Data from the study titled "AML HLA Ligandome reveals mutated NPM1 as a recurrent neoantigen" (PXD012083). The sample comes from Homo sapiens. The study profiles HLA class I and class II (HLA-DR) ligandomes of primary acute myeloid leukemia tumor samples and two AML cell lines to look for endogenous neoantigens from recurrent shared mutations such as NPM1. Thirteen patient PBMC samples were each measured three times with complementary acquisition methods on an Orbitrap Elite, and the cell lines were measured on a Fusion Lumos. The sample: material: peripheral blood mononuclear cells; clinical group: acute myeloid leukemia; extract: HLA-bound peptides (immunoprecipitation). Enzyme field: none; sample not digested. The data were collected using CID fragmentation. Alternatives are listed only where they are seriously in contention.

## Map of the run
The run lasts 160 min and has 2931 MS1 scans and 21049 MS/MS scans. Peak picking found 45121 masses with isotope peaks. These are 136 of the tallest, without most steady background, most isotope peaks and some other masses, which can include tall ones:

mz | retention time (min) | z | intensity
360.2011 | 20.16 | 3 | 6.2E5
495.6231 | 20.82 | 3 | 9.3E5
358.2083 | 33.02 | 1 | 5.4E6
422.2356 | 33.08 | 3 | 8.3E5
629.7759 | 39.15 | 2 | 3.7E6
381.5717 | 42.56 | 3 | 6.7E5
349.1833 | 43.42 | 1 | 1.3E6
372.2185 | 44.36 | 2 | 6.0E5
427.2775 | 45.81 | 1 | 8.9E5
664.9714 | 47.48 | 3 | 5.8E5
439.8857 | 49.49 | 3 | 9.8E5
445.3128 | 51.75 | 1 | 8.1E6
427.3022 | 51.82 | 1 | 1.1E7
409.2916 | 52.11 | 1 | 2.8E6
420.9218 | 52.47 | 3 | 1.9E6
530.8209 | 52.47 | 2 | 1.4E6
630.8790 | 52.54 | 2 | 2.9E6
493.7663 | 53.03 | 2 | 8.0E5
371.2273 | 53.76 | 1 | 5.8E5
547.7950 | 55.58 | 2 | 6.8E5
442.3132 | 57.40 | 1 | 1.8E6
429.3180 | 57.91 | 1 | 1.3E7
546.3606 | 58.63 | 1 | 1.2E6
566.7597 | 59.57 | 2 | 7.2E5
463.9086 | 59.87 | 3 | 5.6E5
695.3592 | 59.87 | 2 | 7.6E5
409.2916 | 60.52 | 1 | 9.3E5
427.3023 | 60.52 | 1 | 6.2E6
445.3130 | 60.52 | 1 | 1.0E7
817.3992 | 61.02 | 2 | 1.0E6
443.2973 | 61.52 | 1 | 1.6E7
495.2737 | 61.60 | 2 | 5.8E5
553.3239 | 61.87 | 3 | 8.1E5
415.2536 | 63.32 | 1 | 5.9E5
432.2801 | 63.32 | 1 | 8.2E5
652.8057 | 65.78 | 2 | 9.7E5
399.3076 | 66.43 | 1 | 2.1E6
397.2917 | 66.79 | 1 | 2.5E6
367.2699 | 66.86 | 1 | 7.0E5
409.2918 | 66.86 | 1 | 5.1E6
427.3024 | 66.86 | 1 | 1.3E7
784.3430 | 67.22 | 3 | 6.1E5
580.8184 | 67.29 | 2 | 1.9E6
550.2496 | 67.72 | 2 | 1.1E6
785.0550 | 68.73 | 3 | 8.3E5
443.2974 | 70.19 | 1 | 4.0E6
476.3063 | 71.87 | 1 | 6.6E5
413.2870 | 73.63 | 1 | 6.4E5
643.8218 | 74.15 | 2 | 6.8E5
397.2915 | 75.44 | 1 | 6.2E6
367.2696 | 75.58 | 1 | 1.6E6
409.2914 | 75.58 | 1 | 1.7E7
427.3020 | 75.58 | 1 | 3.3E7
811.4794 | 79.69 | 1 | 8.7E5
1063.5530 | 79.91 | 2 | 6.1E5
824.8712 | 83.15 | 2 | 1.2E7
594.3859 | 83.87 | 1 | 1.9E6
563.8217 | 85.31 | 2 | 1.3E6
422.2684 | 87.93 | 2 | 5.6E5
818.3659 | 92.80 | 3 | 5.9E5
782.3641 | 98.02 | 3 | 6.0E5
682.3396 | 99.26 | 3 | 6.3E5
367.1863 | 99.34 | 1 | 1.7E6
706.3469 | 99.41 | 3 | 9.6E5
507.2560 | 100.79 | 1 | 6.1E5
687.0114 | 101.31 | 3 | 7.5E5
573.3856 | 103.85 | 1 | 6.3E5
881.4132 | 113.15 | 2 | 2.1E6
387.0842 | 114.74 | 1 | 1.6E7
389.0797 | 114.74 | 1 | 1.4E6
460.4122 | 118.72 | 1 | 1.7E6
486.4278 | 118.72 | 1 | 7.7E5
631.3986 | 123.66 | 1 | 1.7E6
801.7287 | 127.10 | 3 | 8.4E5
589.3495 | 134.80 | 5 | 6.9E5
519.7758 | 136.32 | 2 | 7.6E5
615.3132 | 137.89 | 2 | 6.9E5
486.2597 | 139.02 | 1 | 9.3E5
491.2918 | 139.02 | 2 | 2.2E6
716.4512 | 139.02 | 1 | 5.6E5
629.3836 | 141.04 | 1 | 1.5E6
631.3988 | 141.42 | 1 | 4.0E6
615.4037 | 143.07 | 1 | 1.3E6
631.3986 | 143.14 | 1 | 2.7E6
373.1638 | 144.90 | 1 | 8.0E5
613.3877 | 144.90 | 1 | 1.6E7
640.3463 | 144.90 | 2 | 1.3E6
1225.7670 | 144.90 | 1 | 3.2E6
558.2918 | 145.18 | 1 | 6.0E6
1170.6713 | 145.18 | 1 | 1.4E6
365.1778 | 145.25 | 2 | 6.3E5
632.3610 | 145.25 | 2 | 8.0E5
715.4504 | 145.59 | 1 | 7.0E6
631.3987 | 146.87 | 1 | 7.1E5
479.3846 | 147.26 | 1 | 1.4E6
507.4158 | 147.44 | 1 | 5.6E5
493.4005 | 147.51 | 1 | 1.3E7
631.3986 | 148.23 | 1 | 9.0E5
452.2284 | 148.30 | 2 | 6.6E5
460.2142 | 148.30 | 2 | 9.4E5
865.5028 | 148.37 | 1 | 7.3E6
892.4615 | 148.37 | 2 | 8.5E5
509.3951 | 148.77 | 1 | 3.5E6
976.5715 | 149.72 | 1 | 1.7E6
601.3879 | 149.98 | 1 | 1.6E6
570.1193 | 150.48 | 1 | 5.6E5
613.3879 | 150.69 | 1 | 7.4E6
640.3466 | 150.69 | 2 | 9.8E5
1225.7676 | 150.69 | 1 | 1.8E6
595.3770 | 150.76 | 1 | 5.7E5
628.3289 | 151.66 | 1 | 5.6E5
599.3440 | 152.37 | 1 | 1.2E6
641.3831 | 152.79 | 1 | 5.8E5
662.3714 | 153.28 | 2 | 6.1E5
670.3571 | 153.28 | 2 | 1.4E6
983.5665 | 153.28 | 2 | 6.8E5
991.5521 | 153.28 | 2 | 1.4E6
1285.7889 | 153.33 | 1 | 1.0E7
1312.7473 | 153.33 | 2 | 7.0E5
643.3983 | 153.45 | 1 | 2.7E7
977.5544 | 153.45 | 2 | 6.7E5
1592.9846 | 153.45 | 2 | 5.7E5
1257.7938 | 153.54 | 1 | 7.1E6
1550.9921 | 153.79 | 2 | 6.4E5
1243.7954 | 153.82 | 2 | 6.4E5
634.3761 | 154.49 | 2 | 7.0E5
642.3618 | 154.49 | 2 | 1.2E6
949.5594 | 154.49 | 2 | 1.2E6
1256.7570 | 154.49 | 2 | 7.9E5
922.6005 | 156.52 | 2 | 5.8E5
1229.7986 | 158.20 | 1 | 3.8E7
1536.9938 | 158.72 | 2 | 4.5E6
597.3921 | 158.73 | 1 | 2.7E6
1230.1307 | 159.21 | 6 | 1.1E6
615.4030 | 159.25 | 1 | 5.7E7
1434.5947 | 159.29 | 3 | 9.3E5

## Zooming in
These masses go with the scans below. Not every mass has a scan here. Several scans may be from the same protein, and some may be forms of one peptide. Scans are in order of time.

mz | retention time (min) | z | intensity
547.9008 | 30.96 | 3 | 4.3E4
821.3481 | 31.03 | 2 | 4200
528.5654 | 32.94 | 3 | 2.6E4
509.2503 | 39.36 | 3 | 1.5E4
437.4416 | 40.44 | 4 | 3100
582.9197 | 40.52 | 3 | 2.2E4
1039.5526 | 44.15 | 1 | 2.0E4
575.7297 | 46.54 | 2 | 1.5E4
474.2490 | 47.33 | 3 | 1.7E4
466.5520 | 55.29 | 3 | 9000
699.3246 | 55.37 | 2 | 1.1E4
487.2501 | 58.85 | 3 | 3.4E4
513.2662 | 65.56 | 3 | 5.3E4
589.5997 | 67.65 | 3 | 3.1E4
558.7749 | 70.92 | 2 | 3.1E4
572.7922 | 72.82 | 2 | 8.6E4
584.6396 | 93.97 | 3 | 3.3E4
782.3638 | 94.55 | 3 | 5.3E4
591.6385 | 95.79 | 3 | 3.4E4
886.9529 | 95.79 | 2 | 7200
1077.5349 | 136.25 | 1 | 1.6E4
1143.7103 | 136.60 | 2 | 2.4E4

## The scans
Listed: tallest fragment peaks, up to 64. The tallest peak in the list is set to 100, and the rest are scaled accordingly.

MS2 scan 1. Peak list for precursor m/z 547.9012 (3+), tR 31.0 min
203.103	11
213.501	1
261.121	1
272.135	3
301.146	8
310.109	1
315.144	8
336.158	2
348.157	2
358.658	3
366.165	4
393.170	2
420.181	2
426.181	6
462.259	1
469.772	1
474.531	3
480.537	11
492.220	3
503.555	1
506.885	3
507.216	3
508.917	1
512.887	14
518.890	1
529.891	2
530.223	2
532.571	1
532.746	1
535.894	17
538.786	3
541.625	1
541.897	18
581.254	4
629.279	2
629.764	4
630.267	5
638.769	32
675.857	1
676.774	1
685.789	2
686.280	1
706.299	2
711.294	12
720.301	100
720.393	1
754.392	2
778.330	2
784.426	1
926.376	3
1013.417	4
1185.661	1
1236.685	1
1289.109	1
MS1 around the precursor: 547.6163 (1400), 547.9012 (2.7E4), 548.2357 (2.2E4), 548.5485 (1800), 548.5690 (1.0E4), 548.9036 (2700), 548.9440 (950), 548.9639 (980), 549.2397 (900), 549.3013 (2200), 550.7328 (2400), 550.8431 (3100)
Leading candidate: RDYGHSSSRDDYPS [firm]
Explained peaks: 720.301 (b12++) | 638.769 (b11++) | 541.897 (precursor-H2O+++) | 711.294 (b12-H2O++) | 203.103 (y2) | 315.144 (b5++) | 630.267 (b11-H2O++ isotope) | 366.165 (y3) | 1013.417 (y9) | 629.764 (b11-H2O++) | 581.254 (b10++) | 358.658 (b6++) | 507.216 (y9++) | 926.376 (y8) | 492.220 (b4) | 272.135 (b2) | 393.170 (b7-H2O++) | 685.789 (y12++) | 348.157 (y3-H2O) | 629.279 (b5) | 420.181 (y7++) | 676.774 (y12-H2O++) | 261.121 (int YP)

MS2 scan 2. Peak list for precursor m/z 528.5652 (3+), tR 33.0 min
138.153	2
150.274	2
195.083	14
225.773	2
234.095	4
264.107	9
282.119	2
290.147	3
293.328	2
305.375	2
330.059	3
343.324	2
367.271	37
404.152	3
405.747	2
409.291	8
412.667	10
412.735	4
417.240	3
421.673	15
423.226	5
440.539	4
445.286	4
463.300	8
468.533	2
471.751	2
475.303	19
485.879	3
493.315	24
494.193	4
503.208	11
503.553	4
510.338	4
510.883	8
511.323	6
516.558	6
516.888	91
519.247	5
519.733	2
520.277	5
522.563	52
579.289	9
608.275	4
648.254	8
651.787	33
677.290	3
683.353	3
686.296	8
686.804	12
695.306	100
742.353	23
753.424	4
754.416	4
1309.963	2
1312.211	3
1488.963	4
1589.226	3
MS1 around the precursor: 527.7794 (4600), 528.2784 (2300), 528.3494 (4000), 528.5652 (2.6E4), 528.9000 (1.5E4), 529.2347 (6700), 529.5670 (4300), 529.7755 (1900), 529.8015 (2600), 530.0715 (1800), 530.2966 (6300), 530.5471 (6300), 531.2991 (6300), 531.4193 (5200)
Leading candidate: GHSSSRDDYPSRGY [good]
Explained peaks: 695.306 (y12++) | 522.563 (precursor-H2O+++) | 651.787 (y11++) | 742.353 (y6) | 421.673 (b8++) | 686.804 (y12-H2O++ isotope) | 503.208 (b9++) | 412.667 (b8-H2O++) | 264.107 (b3-H2O) | 579.289 (y5) | 686.296 (y12-H2O++) | 494.193 (b9-H2O++) | 608.275 (y10++) | 290.147 (y5++) | 282.119 (b3)

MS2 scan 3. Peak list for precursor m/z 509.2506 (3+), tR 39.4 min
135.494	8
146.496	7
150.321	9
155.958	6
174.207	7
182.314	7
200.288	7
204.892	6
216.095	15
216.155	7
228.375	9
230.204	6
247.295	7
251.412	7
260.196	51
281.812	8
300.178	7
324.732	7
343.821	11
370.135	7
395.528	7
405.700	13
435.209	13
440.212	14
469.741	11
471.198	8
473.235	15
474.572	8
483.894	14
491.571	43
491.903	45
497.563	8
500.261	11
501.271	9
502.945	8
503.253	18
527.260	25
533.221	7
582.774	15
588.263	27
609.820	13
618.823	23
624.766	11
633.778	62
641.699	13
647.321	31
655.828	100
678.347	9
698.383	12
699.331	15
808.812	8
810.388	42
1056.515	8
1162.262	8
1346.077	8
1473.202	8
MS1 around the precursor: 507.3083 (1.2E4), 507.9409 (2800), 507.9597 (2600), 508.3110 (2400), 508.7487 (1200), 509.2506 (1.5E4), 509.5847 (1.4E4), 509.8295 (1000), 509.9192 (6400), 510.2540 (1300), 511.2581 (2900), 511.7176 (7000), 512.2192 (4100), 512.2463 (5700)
Leading candidate: SQKEDKYEEEIK [firm]
Explained peaks: 655.828 (y10++) | 633.778 (b10++) | 260.196 (y2) | 810.388 (y6) | 647.321 (y5) | 588.263 (b5) | 527.260 (y8++) | 503.253 (precursor-H2O+++) | 582.774 (y9-H2O++) | 699.331 (b6-NH3) | 473.235 (b4) | 216.095 (b2) | 440.212 (b7++) | 405.700 (y6++) | 624.766 (b10-H2O++) | 469.741 (y7++)

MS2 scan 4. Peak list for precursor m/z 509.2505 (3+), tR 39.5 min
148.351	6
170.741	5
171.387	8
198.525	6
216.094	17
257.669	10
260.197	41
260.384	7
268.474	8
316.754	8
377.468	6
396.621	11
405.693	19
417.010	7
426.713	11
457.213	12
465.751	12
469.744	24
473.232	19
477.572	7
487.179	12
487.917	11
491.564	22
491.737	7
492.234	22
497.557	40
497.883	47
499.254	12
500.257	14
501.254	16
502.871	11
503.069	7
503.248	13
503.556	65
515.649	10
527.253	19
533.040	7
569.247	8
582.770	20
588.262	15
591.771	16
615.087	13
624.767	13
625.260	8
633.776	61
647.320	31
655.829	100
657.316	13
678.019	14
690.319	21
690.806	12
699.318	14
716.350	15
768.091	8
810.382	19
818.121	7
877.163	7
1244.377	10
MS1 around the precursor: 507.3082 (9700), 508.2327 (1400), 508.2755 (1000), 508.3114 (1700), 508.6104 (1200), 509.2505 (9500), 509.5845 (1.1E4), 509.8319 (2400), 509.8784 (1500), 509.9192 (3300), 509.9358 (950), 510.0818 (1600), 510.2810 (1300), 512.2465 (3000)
The same precursor as scan 3 and at about the same time. Shared peaks include that scan's b10++, y2, y5, y6, y6++, y7++, y8++ and y10++.
Leading candidate: SQKEDKYEEEIK [firm]
Explained peaks: 655.829 (y10++) | 633.776 (b10++) | 260.197 (y2) | 647.320 (y5) | 469.744 (y7++) | 690.319 (b11++) | 582.770 (y9-H2O++) | 527.253 (y8++) | 405.693 (y6++) | 810.382 (y6) | 473.232 (b4) | 216.094 (b2) | 591.771 (y9++) | 501.254 (y4-NH3) | 716.350 (b6) | 588.262 (b5) | 699.318 (b6-NH3) | 624.767 (b10-H2O++) | 503.248 (precursor-H2O+++) | 625.260 (b10-NH3++) | 569.247 (b9++)

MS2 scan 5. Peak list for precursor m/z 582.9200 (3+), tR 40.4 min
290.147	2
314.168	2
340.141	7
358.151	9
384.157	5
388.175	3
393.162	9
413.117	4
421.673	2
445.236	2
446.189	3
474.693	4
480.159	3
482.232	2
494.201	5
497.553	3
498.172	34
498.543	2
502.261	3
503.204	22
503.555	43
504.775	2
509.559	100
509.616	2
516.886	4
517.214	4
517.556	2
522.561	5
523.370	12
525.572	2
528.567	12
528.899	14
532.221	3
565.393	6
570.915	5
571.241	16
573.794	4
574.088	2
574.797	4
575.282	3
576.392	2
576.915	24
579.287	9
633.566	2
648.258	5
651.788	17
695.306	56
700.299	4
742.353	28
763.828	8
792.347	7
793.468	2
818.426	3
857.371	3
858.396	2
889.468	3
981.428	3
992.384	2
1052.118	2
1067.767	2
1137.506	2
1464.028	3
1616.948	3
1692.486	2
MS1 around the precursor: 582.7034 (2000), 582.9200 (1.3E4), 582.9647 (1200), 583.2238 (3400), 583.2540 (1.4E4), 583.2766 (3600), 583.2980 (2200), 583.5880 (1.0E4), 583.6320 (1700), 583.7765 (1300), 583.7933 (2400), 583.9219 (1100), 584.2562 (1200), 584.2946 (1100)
Against scan 2, this peptide measures about 163.06 Da heavier. Shared peaks include scan 2's y5, y5++, y6, y11++ and y12++. Shifted by that mass, divided by the ion's charge: scan 2's b8++ to 503.204 (b9++ here).
Leading candidate: YGHSSSRDDYPSRGY [firm]
Explained peaks: 509.559 (y13+++) | 695.306 (y12++) | 742.353 (y6) | 576.915 (precursor-H2O+++) | 503.204 (b9++) | 651.788 (y11++) | 528.899 (y14+++ isotope) | 528.567 (y14+++) | 579.287 (y5) | 358.151 (b3) | 763.828 (y13++) | 340.141 (b3-H2O) | 792.347 (y14++) | 494.201 (b9-H2O++) | 857.371 (y7) | 388.175 (b7++) | 532.221 (b5) | 290.147 (y5++) | 482.232 (y4)

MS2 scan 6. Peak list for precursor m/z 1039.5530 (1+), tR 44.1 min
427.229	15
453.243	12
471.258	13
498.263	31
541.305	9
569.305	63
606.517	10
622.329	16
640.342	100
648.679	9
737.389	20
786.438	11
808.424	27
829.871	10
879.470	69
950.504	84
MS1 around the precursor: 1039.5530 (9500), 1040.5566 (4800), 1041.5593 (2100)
Leading candidate: AAAAAAAAAPAAAA [firm]
Explained peaks: 640.342 (b9) | 950.504 (b13) | 879.470 (b12) | 569.305 (b8) | 498.263 (b7) | 808.424 (b11) | 737.389 (b10) | 622.329 (b9-H2O) | 427.229 (b6) | 471.258 (y6) | 541.305 (a8)

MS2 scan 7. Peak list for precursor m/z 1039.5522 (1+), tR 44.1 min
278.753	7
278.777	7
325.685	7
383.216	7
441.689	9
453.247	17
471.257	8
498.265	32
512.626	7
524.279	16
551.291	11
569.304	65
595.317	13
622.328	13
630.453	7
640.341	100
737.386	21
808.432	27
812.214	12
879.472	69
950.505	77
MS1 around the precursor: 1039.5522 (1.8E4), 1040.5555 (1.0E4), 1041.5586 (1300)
The same precursor as scan 6 and at about the same time. Shared peaks include that scan's b7, b8, b9, b11, b12, b13 and y6.
Leading candidate: AAAAAAAAAPAAAA [firm]
Explained peaks: 640.341 (b9) | 950.505 (b13) | 879.472 (b12) | 569.304 (b8) | 498.265 (b7) | 808.432 (b11) | 622.328 (b9-H2O) | 551.291 (b8-H2O) | 471.257 (y6)

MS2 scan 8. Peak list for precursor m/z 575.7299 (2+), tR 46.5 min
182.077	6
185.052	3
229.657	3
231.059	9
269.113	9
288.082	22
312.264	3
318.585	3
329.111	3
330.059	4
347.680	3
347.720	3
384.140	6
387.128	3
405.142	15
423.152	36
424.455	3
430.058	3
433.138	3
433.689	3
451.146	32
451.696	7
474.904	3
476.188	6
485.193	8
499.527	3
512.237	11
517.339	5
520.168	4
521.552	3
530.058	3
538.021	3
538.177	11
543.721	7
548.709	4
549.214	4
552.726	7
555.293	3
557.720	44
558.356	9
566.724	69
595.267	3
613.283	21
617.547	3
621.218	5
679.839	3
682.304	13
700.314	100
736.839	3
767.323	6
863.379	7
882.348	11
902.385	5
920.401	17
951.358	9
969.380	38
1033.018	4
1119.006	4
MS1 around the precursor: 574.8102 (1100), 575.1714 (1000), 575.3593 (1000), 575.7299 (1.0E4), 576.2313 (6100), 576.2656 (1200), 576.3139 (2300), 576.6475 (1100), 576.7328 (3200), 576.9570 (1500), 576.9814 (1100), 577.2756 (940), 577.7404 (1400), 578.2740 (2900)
Leading candidate: DDGYSTKDSY [firm]
Explained peaks: 700.314 (y6) | 566.724 (precursor-H2O++) | 969.380 (b9) | 423.152 (a4) | 451.146 (b4) | 288.082 (b3) | 613.283 (y5) | 920.401 (y8) | 682.304 (y6-H2O) | 882.348 (b8) | 538.177 (b5) | 512.237 (y4) | 231.059 (b2) | 269.113 (y2) | 485.193 (b9++) | 863.379 (y7) | 451.696 (y8-H2O++) | 384.140 (y3) | 476.188 (b9-H2O++) | 767.323 (b7) | 902.385 (y8-H2O) | 621.218 (b6-H2O) | 520.168 (b5-H2O) | 433.138 (b4-H2O) | 595.267 (y5-H2O)

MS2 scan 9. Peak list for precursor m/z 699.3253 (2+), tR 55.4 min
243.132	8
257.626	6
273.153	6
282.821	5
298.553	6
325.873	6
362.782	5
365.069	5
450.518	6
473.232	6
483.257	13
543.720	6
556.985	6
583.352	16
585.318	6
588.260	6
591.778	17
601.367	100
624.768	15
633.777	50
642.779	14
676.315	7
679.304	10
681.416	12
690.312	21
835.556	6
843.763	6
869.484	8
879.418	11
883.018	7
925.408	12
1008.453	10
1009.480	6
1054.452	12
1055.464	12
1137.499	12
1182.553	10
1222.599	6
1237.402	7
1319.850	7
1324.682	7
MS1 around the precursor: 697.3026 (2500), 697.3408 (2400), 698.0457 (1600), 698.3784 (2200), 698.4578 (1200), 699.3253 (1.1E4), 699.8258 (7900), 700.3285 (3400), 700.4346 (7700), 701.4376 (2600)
Against scan 4, this peptide measures about 128.09 Da lighter. Recurring here: scan 4's b4, b5 and b10++. Shifted by that mass, divided by the ion's charge: scan 4's y10++ to 591.778 (y9++ here).
Leading candidate: SQKEDKYEEEI [firm]
Explained peaks: 633.777 (b10++) | 690.312 (precursor-H2O++) | 591.778 (y9++) | 624.768 (b10-H2O++) | 925.408 (y7) | 1137.499 (b9) | 1054.452 (y8) | 1055.464 (y8 isotope) | 879.418 (b7) | 1008.453 (b8) | 1182.553 (y9) | 243.132 (y2-H2O) | 473.232 (b4) | 588.260 (b5)

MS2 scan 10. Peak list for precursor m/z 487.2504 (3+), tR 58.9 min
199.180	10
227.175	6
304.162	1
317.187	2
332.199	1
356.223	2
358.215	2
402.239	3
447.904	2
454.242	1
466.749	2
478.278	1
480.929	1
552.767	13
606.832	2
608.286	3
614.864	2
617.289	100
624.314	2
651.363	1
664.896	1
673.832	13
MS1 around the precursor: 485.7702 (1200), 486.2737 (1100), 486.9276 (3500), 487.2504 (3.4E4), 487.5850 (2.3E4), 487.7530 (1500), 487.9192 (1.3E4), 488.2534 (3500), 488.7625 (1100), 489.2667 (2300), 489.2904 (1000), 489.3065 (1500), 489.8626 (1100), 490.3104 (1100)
Leading candidate: IIEGDLERTEER [good]
Explained peaks: 617.289 (y10++) | 673.832 (y11++) | 552.767 (y9++) | 199.180 (a2) | 227.175 (b2) | 608.286 (y10-H2O++) | 356.223 (b3) | 466.749 (y7++) | 304.162 (y2)

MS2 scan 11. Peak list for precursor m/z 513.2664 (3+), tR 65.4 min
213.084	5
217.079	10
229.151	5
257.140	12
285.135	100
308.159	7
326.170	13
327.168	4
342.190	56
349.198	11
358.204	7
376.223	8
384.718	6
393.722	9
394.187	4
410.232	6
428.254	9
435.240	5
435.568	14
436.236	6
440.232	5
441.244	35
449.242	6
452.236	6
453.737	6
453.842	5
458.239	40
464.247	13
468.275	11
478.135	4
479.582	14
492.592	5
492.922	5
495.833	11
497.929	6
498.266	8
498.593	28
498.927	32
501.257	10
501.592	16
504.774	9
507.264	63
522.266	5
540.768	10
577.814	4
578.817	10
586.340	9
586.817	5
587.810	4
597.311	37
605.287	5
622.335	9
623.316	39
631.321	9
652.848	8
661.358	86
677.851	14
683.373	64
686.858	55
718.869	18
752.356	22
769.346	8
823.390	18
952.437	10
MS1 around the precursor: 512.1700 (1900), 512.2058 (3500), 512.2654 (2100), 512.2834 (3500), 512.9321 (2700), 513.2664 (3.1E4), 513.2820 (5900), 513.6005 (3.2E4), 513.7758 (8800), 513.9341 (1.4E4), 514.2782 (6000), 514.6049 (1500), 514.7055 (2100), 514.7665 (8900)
Leading candidate: TDKLKEAETRAEF [firm]
Explained peaks: 661.358 (y11++) | 507.264 (precursor-H2O+++) | 686.858 (b12++) | 458.239 (b8++) | 623.316 (y5) | 597.311 (y10++) | 441.244 (y11+++) | 752.356 (y6) | 823.390 (y7) | 718.869 (y12++) | 677.851 (b12-H2O++) | 479.582 (y12+++) | 349.198 (b6-H2O++) | 540.768 (y9++) | 952.437 (y8) | 217.079 (b2) | 393.722 (b7++) | 622.335 (b11++) | 652.848 (y11-NH3++) | 358.204 (b6++) | 384.718 (b7-H2O++) | 449.242 (b8-H2O++) | 586.817 (b10++) | 522.266 (y4) | 327.168 (b3-H2O) | 577.814 (b10-H2O++)

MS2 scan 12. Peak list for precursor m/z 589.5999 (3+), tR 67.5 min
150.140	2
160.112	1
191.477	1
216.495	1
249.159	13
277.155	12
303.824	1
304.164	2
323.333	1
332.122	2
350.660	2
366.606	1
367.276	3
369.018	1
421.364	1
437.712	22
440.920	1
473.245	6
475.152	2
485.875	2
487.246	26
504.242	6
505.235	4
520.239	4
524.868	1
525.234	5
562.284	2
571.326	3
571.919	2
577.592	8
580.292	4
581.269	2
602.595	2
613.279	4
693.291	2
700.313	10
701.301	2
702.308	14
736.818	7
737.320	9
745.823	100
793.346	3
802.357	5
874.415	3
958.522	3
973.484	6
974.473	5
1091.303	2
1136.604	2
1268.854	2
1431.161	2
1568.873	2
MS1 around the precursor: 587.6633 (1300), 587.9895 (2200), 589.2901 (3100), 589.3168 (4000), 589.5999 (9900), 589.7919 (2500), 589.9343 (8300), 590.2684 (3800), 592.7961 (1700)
Compared with scan 8, this peptide measures about 616.33 Da heavier. The peaks in common include scan 8's y5 and y6. Moved by the same mass, divided by the ion's charge: that scan's b9++ to 793.346 (b14++ here).
Leading candidate: YLSPRDDGYSTKDSY [good]
Explained peaks: 745.823 (y13++) | 702.308 (y12++) | 249.159 (a2) | 277.155 (b2) | 700.313 (y6) | 737.320 (y13-NH3++) | 736.818 (y13-H2O++) | 802.357 (y14++) | 525.234 (b9-H2O++) | 613.279 (y5) | 793.346 (b14++) | 693.291 (y12-H2O++) | 350.660 (y6++)

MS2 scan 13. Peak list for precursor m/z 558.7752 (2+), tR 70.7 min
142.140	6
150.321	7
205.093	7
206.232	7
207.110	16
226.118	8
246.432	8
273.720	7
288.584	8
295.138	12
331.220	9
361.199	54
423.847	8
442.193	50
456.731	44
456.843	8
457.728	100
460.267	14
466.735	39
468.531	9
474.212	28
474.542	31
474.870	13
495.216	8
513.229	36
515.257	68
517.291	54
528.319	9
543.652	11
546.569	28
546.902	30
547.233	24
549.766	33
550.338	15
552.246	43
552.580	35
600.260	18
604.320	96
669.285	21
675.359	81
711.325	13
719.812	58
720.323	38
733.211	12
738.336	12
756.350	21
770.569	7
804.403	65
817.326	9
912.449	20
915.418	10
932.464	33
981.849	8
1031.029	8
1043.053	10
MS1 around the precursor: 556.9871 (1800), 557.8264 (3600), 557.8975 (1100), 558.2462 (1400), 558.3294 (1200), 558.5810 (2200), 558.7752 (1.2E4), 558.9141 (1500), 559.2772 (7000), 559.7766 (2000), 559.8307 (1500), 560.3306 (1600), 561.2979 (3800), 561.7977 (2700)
Leading candidate: SPQEASGVRW [firm]
Explained peaks: 457.728 (y8-H2O++) | 604.320 (y5) | 675.359 (y6) | 515.257 (y9++) | 804.403 (y7) | 517.291 (y4) | 361.199 (y2) | 442.193 (b4) | 456.731 (b9++) | 466.735 (y8++) | 513.229 (b5) | 932.464 (y8) | 549.766 (precursor-H2O++) | 756.350 (b8) | 912.449 (b9) | 600.260 (b6) | 460.267 (y3) | 738.336 (b8-H2O) | 295.138 (b3-H2O) | 915.418 (y8-NH3) | 495.216 (b5-H2O) | 226.118 (int PQ) | 205.093 (y1)

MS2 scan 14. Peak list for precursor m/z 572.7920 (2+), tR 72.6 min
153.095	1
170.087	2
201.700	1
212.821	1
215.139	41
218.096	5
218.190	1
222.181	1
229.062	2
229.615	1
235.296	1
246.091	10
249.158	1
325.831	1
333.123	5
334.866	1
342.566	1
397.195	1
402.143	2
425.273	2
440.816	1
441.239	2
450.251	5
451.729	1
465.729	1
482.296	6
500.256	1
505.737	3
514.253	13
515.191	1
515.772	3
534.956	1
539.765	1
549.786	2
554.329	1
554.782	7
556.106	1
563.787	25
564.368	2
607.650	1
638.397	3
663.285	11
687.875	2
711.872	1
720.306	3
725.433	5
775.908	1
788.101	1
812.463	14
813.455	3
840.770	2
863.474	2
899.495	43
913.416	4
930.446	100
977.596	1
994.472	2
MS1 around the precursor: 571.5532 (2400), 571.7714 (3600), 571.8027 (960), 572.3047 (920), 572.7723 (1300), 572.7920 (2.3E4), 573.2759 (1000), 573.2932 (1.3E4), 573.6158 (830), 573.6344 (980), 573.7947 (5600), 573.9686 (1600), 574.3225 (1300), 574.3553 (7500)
Leading candidate: NMSSSRGPLPV [firm]
Explained peaks: 930.446 (b9) | 899.495 (y9) | 215.139 (y2) | 563.787 (precursor-H2O++) | 812.463 (y8) | 514.253 (b10++) | 663.285 (b6) | 246.091 (b2) | 482.296 (y5) | 218.096 (a2) | 725.433 (y7) | 450.251 (y9++) | 333.123 (b3) | 913.416 (b9-NH3) | 720.306 (b7) | 505.737 (b10-NH3++) | 515.772 (y10++) | 638.397 (y6) | 402.143 (b4-H2O) | 425.273 (y4) | 229.062 (b2-NH3) | 465.729 (b9++)

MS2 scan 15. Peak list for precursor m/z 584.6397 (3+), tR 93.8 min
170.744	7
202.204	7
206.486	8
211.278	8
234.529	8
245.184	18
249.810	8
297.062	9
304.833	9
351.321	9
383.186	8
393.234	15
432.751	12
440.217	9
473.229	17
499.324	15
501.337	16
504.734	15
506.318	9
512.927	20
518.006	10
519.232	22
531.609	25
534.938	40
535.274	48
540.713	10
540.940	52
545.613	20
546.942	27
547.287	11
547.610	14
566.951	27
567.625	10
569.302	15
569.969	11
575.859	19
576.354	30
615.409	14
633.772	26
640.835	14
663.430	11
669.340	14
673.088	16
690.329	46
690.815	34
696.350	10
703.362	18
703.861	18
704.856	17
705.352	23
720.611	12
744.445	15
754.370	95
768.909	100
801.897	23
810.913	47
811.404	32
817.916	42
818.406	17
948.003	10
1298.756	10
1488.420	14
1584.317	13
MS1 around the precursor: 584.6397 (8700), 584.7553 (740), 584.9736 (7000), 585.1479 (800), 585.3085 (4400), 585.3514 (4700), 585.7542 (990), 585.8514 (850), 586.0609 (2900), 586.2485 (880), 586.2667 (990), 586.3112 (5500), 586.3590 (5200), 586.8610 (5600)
Relative to scan 3, the neutral mass is about 226.17 Da heavier. The peaks in common include that scan's b4, b7++ and b10++. Moved by the same mass, divided by the ion's charge: that scan's y10++ to 768.909 (y12++ here).
Leading candidate: SQKEDKYEEEIKIL [firm]
Explained peaks: 768.909 (y12++) | 754.370 (b12++) | 810.913 (b13++) | 690.329 (b11++) | 633.772 (b10++) | 801.897 (b13-H2O++) | 705.352 (y11++ isotope) | 245.184 (y2) | 704.856 (y11++) | 473.229 (b4) | 744.445 (y6) | 504.734 (b8++) | 615.409 (y5) | 696.350 (y11-NH3++) | 440.217 (b7++)

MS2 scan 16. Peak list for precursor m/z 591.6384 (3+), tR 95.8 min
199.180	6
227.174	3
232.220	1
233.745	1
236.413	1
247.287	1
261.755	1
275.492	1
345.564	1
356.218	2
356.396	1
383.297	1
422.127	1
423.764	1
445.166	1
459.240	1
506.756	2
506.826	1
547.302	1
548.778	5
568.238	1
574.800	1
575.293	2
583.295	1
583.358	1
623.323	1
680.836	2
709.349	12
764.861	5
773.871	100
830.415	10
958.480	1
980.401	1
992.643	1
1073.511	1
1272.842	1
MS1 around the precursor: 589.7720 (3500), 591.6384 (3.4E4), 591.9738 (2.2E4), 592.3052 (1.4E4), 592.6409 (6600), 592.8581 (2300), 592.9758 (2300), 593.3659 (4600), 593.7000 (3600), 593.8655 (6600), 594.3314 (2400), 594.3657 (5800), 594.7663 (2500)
Against scan 10, this peptide measures about 313.16 Da heavier. Recurring here: that scan's b2 and b3. Shifted by that mass, divided by the ion's charge: that scan's y7++ to 623.323 (y10++ here), y9++ to 709.349 (y12++ here), y10++ to 773.871 (y13++ here), y11++ to 830.415 (y14++ here).
Leading candidate: IIEGDLERTEERAEL [good]
Explained peaks: 773.871 (y13++) | 709.349 (y12++) | 830.415 (y14++) | 199.180 (a2) | 764.861 (y13-H2O++) | 227.174 (b2) | 356.218 (b3) | 680.836 (y11++) | 623.323 (y10++)

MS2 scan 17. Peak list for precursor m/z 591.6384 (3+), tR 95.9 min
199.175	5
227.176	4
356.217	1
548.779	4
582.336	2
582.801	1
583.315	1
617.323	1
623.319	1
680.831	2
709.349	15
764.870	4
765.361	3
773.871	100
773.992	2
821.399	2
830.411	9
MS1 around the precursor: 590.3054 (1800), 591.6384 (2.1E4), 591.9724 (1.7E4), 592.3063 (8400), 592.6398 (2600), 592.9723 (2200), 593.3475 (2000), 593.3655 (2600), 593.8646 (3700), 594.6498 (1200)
The same precursor as scan 16 and at about the same time. Shared peaks include scan 16's b2, b3, y10++, y11++, y12++, y13++ and y14++.
Leading candidate: IIEGDLERTEERAEL [firm]
Explained peaks: 773.871 (y13++) | 709.349 (y12++) | 830.411 (y14++) | 227.176 (b2) | 764.870 (y13-H2O++) | 765.361 (y13-NH3++) | 821.399 (b14++) | 680.831 (y11++) | 623.319 (y10++) | 617.323 (y5) | 356.217 (b3)

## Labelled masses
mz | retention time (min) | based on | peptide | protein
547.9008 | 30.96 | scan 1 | RDYGHSSSRDDYPS | RBMX (or a close relative)
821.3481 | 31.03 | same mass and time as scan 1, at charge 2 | RDYGHSSSRDDYPS | RBMX (or a close relative)
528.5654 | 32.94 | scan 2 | GHSSSRDDYPSRGY | RBMX (or a close relative)
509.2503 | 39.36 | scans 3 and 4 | SQKEDKYEEEIK | TPM3
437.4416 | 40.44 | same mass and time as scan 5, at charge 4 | YGHSSSRDDYPSRGY | RBMX (or a close relative)
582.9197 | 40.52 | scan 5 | YGHSSSRDDYPSRGY | RBMX (or a close relative)
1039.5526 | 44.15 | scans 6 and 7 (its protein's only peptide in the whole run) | AAAAAAAAAPAAAA | SRP14 (rests on one peptide)
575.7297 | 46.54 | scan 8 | DDGYSTKDSY | RBMX (or a close relative)
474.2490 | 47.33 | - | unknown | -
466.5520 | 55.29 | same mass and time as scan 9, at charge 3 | SQKEDKYEEEI | TPM3
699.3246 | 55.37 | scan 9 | SQKEDKYEEEI | TPM3
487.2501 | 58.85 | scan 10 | IIEGDLERTEER | TPM3
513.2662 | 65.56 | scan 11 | TDKLKEAETRAEF | TPM3
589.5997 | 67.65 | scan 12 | YLSPRDDGYSTKDSY | RBMX (or a close relative)
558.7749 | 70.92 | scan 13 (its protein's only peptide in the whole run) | SPQEASGVRW | DPPA4 (rests on one peptide)
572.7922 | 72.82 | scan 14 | NMSSSRGPLPV | RBMX (or a close relative)
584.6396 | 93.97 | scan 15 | SQKEDKYEEEIKIL | TPM3
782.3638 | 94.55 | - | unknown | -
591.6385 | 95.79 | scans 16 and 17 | IIEGDLERTEERAEL | TPM3
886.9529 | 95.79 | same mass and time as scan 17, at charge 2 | IIEGDLERTEERAEL | TPM3
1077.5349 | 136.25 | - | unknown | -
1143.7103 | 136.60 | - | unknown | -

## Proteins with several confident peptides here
- Scans 1, 2, 5, 8, 12 and 14: 6 peptides of RNA-binding motif protein, X chromosome (RBMX, P38159). These scans cover residues 139-149, 206-220 and 244-260 of its 391 residues. Each could also come from a close relative.
- Scans 3, 4, 9, 10, 11, 15, 16 and 17: 6 peptides of Tropomyosin alpha-3 chain (TPM3, P06753). These scans cover residues 172-186 and 216-242 of its 285 residues.